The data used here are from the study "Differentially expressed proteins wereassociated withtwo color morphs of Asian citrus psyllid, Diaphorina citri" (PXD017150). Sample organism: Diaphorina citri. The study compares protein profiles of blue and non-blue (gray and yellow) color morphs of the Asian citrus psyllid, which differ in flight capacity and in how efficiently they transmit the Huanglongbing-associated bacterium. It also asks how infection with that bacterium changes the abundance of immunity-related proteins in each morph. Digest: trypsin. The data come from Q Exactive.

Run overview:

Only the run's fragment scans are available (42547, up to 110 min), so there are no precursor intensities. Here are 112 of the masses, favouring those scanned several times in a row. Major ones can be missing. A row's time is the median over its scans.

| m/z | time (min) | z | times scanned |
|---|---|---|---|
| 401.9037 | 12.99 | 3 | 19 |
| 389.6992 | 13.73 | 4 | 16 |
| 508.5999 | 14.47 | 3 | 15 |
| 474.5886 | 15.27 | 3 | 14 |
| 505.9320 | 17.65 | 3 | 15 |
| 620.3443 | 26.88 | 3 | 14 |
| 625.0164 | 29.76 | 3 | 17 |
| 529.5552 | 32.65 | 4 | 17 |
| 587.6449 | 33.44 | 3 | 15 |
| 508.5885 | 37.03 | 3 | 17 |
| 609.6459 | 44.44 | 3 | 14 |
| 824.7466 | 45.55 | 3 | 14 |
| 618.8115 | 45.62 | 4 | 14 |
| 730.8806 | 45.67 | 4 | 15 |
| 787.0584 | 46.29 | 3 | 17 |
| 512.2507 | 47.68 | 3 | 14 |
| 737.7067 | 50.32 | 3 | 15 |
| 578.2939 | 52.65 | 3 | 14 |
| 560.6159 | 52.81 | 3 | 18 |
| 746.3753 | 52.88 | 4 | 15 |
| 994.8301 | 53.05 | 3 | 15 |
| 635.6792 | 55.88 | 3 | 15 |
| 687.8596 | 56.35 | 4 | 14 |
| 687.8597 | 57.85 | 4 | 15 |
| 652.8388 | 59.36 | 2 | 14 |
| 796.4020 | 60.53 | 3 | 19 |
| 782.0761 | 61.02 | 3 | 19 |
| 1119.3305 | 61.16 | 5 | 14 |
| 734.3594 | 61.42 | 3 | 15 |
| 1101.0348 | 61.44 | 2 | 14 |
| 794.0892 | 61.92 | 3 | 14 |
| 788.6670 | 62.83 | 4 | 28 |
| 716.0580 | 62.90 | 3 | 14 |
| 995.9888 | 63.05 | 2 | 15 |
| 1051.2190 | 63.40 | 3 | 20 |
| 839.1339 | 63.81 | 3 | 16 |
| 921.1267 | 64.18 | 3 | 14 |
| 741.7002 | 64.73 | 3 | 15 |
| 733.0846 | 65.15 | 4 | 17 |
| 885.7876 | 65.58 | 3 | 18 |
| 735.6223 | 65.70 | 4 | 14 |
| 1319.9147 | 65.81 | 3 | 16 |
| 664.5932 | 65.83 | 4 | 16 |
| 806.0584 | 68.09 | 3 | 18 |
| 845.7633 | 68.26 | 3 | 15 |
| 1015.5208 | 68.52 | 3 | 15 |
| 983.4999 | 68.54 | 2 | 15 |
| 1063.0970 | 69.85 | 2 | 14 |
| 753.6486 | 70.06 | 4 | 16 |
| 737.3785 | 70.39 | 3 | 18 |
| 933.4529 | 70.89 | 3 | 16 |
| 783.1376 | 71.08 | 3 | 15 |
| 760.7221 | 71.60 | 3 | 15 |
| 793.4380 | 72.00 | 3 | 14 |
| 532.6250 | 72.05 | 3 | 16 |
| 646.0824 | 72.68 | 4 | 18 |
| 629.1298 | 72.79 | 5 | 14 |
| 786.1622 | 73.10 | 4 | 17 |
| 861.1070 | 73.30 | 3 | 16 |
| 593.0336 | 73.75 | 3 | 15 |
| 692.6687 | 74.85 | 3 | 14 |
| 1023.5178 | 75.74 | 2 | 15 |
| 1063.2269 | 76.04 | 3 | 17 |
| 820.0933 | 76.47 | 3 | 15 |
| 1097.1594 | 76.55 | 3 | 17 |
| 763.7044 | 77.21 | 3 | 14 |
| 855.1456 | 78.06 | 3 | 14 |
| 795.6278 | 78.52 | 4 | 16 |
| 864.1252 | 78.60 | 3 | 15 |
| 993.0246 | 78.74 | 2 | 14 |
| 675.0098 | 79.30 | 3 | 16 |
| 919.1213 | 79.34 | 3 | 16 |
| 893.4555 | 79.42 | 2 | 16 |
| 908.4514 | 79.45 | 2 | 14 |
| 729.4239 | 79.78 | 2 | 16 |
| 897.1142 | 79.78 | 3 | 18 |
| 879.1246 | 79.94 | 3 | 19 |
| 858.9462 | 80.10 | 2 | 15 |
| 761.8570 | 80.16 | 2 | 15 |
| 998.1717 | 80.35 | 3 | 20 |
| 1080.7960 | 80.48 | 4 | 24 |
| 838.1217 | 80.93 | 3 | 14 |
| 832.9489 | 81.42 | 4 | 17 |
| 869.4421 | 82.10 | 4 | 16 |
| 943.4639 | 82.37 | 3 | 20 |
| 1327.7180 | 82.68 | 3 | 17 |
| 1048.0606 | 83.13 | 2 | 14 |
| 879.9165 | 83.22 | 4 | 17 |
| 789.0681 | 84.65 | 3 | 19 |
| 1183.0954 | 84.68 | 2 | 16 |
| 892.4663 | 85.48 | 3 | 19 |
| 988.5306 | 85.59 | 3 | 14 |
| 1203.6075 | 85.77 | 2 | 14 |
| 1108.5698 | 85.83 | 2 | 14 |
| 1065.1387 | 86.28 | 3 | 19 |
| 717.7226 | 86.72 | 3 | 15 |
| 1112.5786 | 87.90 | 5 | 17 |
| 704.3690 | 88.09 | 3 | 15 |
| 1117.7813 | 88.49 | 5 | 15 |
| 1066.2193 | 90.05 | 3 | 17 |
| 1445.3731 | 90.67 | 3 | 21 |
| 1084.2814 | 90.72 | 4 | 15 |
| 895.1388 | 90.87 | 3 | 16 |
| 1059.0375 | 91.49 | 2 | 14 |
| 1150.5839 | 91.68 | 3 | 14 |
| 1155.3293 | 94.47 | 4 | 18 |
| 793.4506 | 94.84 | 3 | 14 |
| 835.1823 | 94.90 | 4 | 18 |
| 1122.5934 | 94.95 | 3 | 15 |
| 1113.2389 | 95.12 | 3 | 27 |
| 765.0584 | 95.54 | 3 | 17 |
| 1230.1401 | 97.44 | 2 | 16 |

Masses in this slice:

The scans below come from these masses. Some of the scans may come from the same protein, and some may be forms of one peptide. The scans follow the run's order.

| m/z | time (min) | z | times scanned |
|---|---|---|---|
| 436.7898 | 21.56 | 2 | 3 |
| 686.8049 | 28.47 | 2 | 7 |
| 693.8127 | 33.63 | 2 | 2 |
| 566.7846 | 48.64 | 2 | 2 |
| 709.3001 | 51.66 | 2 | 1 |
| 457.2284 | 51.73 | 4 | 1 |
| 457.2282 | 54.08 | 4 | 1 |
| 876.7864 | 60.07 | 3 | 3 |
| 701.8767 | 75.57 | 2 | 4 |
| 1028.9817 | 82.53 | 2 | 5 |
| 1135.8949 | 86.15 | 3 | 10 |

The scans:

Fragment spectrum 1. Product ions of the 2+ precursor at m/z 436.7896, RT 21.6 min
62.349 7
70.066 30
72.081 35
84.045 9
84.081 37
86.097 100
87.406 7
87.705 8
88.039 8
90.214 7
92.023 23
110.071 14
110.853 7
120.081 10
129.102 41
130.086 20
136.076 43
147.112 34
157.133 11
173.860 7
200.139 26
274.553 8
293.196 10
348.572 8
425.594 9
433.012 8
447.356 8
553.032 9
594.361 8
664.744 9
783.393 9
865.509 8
Matches: no peptide assigned

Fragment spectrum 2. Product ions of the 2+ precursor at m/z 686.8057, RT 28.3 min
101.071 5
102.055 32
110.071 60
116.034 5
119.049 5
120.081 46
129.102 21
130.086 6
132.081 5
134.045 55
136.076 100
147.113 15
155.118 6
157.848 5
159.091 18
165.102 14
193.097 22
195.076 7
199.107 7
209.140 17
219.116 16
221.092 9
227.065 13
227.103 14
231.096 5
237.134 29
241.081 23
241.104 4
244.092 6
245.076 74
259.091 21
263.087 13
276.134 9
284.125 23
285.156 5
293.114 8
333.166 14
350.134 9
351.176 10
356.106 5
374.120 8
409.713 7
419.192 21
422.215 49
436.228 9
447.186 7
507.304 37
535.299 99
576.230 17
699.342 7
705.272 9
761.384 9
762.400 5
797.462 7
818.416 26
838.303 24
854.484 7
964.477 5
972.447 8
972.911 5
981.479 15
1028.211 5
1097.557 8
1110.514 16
Matches:
  HVNALPEGYEED - 99%
Source protein: Cytochrome c oxidase subunit 6A1, mitochondrial-like isoform X1 (LOC103509941, A0A1S4ECA7)
Peak assignments:
- 134.045: y1
- 263.087: y2
- 838.303: y7
- 237.134: b2
- 351.176: b3
- 422.215: b4
- 535.299: b5
- 818.416: b8
- 409.713: b8++
- 981.479: b9
- 1110.514: b10
- 116.034: y1-H2O
- 245.076: y2-H2O
- 374.120: y3-H2O
- 333.166: b3-H2O
- 209.140: a2
- 507.304: a5
- 193.097: internal GY-CO
- 199.107: internal PE-CO
- 221.092: internal GY
- 227.103: internal PE
- 231.096: internal EE-CO
- 241.081: internal EE-H2O
- 259.091: internal EE
- 284.125: internal PEG
- 285.156: internal VNA
- 293.114: internal YE
- 350.134: internal EGY
- 447.186: internal PEGY
- 576.230: internal PEGYE
- 705.272: internal PEGYEE
- 102.055: immonium E
- 110.071: immonium H
- 136.076: immonium Y

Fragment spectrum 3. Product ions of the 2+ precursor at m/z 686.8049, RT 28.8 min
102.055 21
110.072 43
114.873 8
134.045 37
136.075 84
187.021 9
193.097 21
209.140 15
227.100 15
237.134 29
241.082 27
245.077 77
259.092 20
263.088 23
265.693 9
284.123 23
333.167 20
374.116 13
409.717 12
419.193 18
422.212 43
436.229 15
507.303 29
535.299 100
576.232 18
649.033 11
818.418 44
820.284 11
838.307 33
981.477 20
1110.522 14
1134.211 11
The same precursor as scan 2. Shared peaks include scan 2's b5, b8, b8++, b9, b10, y1, y2 and y7.
Matches:
  HVNALPEGYEED - 99%
Source protein: Cytochrome c oxidase subunit 6A1, mitochondrial-like isoform X1 (LOC103509941, A0A1S4ECA7)
Peak assignments:
- 134.045: y1
- 263.088: y2
- 838.307: y7
- 237.134: b2
- 422.212: b4
- 535.299: b5
- 818.418: b8
- 409.717: b8++
- 981.477: b9
- 1110.522: b10
- 245.077: y2-H2O
- 374.116: y3-H2O
- 333.167: b3-H2O
- 209.140: a2
- 507.303: a5
- 227.100: internal PE
- 241.082: internal EE-H2O
- 259.092: internal EE
- 284.123: internal PEG
- 576.232: internal PEGYE
- 102.055: immonium E
- 110.072: immonium H
- 136.075: immonium Y

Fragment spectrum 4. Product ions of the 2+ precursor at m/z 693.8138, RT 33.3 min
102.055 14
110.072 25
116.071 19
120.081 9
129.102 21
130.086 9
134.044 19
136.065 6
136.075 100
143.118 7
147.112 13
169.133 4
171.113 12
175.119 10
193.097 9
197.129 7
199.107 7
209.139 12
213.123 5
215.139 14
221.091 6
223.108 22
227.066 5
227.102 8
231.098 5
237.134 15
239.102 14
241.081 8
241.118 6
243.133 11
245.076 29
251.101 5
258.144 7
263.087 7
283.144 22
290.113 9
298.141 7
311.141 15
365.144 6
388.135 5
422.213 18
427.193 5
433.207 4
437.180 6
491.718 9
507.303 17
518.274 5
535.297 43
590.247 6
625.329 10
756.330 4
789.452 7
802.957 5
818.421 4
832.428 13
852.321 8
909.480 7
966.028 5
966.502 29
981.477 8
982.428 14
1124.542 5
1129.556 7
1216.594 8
Relative to scan 2, the neutral mass is about 14.02 Da heavier. The peaks in common include scan 2's b2, b4, b5, b8, b9, y1 and y2. Shifted by that mass: that scan's b10 to 1124.542, y7 to 852.321.
Matches:
  HVNALPEGYE[+14.0157]ED - 90%
Source protein: Cytochrome c oxidase subunit 6A1, mitochondrial-like isoform X1 (LOC103509941, A0A1S4ECA7)
Peak assignments:
- 134.044: y1
- 263.087: y2
- 852.321: y7
- 237.134: b2
- 422.213: b4
- 535.297: b5
- 818.421: b8
- 981.477: b9
- 1124.542: b10
- 245.076: y2-H2O
- 388.135: y3-H2O
- 518.274: b5-NH3
- 209.139: a2
- 507.303: a5
- 590.247: internal PEGYE[+14.0157]
- 102.055: immonium E
- 110.072: immonium H
- 136.075: immonium Y

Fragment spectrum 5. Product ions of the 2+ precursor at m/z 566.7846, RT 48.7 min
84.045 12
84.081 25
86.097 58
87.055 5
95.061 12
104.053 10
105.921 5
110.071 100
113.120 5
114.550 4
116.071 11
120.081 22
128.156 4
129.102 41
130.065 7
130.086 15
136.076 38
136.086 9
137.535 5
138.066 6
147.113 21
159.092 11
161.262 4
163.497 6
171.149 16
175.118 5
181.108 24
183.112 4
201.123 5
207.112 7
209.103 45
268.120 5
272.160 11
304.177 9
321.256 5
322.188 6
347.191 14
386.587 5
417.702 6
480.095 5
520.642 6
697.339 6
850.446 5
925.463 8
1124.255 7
Matches: unassigned

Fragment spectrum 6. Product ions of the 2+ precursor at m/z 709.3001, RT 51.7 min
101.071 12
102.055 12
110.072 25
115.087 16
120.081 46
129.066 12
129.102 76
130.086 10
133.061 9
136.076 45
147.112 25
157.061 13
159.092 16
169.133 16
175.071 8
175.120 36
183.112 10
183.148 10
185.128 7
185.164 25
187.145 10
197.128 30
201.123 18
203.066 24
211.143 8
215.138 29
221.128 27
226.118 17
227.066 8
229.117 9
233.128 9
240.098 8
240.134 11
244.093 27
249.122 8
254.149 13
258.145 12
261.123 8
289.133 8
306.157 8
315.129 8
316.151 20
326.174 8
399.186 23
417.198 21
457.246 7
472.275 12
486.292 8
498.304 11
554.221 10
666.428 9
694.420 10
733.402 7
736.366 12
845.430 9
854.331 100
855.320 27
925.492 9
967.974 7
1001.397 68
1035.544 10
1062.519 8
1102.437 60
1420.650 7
Matches:
  SDITFGNEC[+45.9877]VMR - 99%
Source protein: Putative CG8369 (LOC103524921, Q0PXV7)
Peak assignments:
- 175.120: y1
- 306.157: y2
- 554.221: y4
- 854.331: y7
- 1001.397: y8
- 1102.437: y9
- 203.066: b2
- 316.151: b3
- 417.198: b4
- 289.133: y2-NH3
- 399.186: b4-H2O
- 175.071: a2
- 102.055: immonium E
- 120.081: immonium F

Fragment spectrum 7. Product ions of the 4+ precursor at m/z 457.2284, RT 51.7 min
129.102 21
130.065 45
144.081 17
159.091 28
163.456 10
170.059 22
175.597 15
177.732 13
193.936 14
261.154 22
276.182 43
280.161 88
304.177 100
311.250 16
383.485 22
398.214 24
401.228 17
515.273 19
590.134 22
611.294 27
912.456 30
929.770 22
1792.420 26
Matches:
  RFPWGDGNHTLFHNK - 90%
Source protein: Cytochrome c oxidase subunit 6A1, mitochondrial-like isoform X1 (LOC103509941, A0A1S4ECA7)
Peak assignments:
- 261.154: y2
- 398.214: y3
- 304.177: b2
- 401.228: b3
- 129.102: y1-H2O
- 611.294: y11-H2O++
- 144.081: b2-NH3++
- 276.182: a2
- 159.091: immonium W

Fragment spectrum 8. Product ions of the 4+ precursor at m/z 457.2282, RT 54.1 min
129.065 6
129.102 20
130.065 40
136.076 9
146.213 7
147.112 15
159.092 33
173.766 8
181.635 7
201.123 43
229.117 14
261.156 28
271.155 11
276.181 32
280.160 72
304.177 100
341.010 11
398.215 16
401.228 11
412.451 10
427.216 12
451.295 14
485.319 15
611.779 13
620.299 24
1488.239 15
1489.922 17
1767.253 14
The same precursor as scan 7, but 2 min later. Shared peaks include that scan's b2, b3, y2 and y3.
Matches:
  RFPWGDGNHTLFHNK - 90%
Source protein: Cytochrome c oxidase subunit 6A1, mitochondrial-like isoform X1 (LOC103509941, A0A1S4ECA7)
Peak assignments:
- 147.112: y1
- 261.156: y2
- 398.215: y3
- 620.299: y11++
- 304.177: b2
- 401.228: b3
- 129.102: y1-H2O
- 611.779: y11-NH3++
- 276.181: a2
- 159.092: immonium W

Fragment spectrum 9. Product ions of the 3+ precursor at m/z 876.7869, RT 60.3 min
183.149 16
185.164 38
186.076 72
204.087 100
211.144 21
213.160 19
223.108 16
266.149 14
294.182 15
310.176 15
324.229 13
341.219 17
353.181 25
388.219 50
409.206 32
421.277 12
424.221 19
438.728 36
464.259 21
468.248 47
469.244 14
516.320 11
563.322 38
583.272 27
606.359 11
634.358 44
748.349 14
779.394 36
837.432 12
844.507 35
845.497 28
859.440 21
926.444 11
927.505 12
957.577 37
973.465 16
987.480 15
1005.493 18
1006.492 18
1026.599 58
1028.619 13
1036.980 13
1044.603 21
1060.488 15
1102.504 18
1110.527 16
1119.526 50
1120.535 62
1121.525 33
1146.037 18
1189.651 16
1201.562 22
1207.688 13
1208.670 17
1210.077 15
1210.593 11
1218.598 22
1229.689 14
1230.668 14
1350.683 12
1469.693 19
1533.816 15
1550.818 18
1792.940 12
Matches: no peptide assigned

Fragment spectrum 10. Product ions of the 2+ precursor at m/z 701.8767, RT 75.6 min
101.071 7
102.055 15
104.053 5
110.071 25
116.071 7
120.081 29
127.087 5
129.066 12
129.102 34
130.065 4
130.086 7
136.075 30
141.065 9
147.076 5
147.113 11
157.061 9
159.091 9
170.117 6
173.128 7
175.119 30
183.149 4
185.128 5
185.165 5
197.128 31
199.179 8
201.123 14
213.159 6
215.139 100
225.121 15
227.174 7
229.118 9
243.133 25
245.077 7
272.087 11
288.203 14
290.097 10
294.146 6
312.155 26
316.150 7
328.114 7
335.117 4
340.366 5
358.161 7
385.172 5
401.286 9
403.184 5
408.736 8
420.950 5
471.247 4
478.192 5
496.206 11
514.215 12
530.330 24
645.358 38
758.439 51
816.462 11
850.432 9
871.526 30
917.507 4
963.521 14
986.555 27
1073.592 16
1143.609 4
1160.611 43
Matches:
  ELSSDLLDEILR - 99%
Source protein: Sodium/potassium-transporting ATPase subunit alpha (LOC103507789, A0A3Q0IPY2)
Peak assignments:
- 175.119: y1
- 288.203: y2
- 401.286: y3
- 530.330: y4
- 645.358: y5
- 758.439: y6
- 871.526: y7
- 986.555: y8
- 1073.592: y9
- 1160.611: y10
- 243.133: b2
- 225.121: b2-H2O
- 312.155: b3-H2O
- 514.215: b5-H2O
- 102.055: a1
- 215.139: a2
- 173.128: internal LS-CO
- 199.179: internal LL-CO
- 201.123: internal LS
- 227.174: internal LL
- 229.118: internal DL
- 245.077: internal DE
- 272.087: internal SSD-H2O
- 290.097: internal SSD
- 316.150: internal SDL
- 358.161: internal LDE
- 403.184: internal LSSD
- 471.247: internal LLDE

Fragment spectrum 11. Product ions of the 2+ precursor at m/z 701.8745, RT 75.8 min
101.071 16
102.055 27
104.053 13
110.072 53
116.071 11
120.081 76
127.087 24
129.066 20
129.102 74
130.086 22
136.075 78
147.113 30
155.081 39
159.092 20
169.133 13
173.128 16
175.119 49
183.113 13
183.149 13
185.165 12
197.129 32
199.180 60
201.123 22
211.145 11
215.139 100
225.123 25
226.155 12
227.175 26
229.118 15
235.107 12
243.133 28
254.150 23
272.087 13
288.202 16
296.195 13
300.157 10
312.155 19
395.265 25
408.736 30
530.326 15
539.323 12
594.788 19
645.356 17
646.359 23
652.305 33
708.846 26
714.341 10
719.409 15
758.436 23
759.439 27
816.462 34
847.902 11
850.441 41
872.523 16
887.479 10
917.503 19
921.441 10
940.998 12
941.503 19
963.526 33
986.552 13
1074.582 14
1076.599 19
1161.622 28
Same precursor as scan 10 and at about the same time. The peaks in common include scan 10's b2, y1, y2, y4, y5, y6 and y8.
Matches:
  ELSSDLLDEILR - 99%
Source protein: Sodium/potassium-transporting ATPase subunit alpha (LOC103507789, A0A3Q0IPY2)
Peak assignments:
- 175.119: y1
- 288.202: y2
- 530.326: y4
- 645.356: y5
- 758.436: y6
- 986.552: y8
- 243.133: b2
- 225.123: b2-H2O
- 312.155: b3-H2O
- 102.055: a1
- 215.139: a2
Likely also present: VNTVHDLAILITPGVTLAMK (3+, m/z 702.74): y1 147.113, y7 719.409, y8 816.462, b8 850.441, b9 963.526

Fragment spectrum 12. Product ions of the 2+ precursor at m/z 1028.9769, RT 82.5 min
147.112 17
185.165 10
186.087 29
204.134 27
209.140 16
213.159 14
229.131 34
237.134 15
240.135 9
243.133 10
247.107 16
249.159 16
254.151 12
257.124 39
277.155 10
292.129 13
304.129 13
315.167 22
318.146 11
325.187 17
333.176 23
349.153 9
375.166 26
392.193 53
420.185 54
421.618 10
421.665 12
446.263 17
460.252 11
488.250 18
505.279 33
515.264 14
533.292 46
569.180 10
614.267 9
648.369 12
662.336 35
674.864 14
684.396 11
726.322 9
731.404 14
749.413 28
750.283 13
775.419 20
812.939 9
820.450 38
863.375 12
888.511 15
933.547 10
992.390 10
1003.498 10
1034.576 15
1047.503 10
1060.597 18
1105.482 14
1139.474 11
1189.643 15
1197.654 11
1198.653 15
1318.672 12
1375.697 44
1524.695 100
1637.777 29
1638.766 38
Matches:
  GAGAYIC[+45.9877]GEETALIESIEGK - 90%
Source protein: NADH dehydrogenase [ubiquinone] flavoprotein 1, mitochondrial (LOC103505538, A0A3Q0IK60)
Peak assignments:
- 147.112: y1
- 204.134: y2
- 333.176: y3
- 446.263: y4
- 533.292: y5
- 662.336: y6
- 775.419: y7
- 888.511: y8
- 1060.597: y10
- 1189.643: y11
- 1318.672: y12
- 1375.697: y13
- 1637.777: y15
- 186.087: b3
- 257.124: b4
- 420.185: b5
- 315.167: y3-H2O
- 515.264: b6-H2O
- 229.131: a4
- 392.193: a5
- 243.133: internal IE
- 249.159: internal YI-CO
- 277.155: internal YI
- 292.129: internal GAY

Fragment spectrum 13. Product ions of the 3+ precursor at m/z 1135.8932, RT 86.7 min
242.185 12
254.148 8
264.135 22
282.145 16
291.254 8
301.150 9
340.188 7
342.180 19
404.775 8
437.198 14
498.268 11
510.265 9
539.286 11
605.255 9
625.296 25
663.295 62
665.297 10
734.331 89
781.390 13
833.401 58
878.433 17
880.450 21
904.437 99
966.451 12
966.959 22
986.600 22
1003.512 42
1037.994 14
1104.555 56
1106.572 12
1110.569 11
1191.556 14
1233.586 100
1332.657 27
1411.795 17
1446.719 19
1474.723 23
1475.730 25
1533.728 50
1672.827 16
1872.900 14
Matches:
  LKPPFPADVGVFGC[+45.9877]PTTVSNVETVAVAPEIC[+45.9877]R - 90%
Source protein: NADH dehydrogenase [ubiquinone] flavoprotein 1, mitochondrial (LOC103505538, A0A3Q0IK60)
Peak assignments:
- 437.198: y3
- 663.295: y5
- 734.331: y6
- 833.401: y7
- 904.437: y8
- 1003.512: y9
- 1104.555: y10
- 1233.586: y11
- 1332.657: y12
- 1446.719: y13
- 1533.728: y14
- 242.185: b2
- 1474.723: b14
- 1672.827: b16
- 878.433: b17-H2O++
- 301.150: internal VSN
- 340.188: internal PEI
- 342.180: internal PPF
- 539.286: internal PADVGV
- 625.296: internal PPFPAD
- 1475.730: b14 isotope

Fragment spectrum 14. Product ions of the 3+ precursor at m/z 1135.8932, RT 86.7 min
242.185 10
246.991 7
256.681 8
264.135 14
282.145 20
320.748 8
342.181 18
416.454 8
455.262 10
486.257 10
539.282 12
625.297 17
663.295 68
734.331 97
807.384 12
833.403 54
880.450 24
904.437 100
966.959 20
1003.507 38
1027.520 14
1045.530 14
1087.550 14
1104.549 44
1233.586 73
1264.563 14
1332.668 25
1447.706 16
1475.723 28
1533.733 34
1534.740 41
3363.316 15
The same precursor as scan 13 and at about the same time. Shared peaks include scan 13's y6, y7, y8, y9, y10, y11, y12 and y14.
Matches:
  LKPPFPADVGVFGC[+45.9877]PTTVSNVETVAVAPEIC[+45.9877]R - 90%
Source protein: NADH dehydrogenase [ubiquinone] flavoprotein 1, mitochondrial (LOC103505538, A0A3Q0IK60)
Peak assignments:
- 663.295: y5
- 734.331: y6
- 833.403: y7
- 904.437: y8
- 1003.507: y9
- 1104.549: y10
- 1233.586: y11
- 1332.668: y12
- 1533.733: y14
- 242.185: b2
- 342.181: internal PPF
- 486.257: internal PTTVS
- 539.282: internal PADVGV
- 625.297: internal PPFPAD
- 1534.740: y14 isotope

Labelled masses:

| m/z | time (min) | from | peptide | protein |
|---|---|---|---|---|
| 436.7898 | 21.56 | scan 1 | unknown | - |
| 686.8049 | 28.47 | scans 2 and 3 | HVNALPEGYEED | Cytochrome c oxidase subunit 6A1, mitochondrial-like isoform X1 (A0A1S4ECA7) |
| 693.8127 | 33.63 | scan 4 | HVNALPEGYE[+14.0157]ED | Cytochrome c oxidase subunit 6A1, mitochondrial-like isoform X1 (A0A1S4ECA7) |
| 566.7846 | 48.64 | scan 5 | unknown | - |
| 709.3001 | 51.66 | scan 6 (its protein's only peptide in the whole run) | SDITFGNEC[+45.9877]VMR | Putative CG8369 (Q0PXV7) (rests on one peptide) |
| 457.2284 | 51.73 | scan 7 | RFPWGDGNHTLFHNK | Cytochrome c oxidase subunit 6A1, mitochondrial-like isoform X1 (A0A1S4ECA7) |
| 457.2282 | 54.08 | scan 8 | RFPWGDGNHTLFHNK | Cytochrome c oxidase subunit 6A1, mitochondrial-like isoform X1 (A0A1S4ECA7) |
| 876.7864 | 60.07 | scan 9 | unknown | - |
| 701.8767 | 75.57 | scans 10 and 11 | ELSSDLLDEILR | Sodium/potassium-transporting ATPase subunit alpha (A0A3Q0IPY2) |
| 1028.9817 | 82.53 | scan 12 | GAGAYIC[+45.9877]GEETALIESIEGK | NADH dehydrogenase [ubiquinone] flavoprotein 1, mitochondrial (A0A3Q0IK60) |
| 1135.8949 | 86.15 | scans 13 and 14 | LKPPFPADVGVFGC[+45.9877]PTTVSNVETVAVAPEIC[+45.9877]R | NADH dehydrogenase [ubiquinone] flavoprotein 1, mitochondrial (A0A3Q0IK60) |

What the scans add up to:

- Scans 2, 3, 4, 7 and 8: 2 peptides of Cytochrome c oxidase subunit 6A1, mitochondrial-like isoform X1 (LOC103509941, A0A1S4ECA7). These scans cover residues 79-105 of its 105 residues.
- Scans 12, 13 and 14: 2 peptides of NADH dehydrogenase [ubiquinone] flavoprotein 1, mitochondrial (LOC103505538, A0A3Q0IK60). These scans cover residues 52-71 and 77-108 of its 148 residues.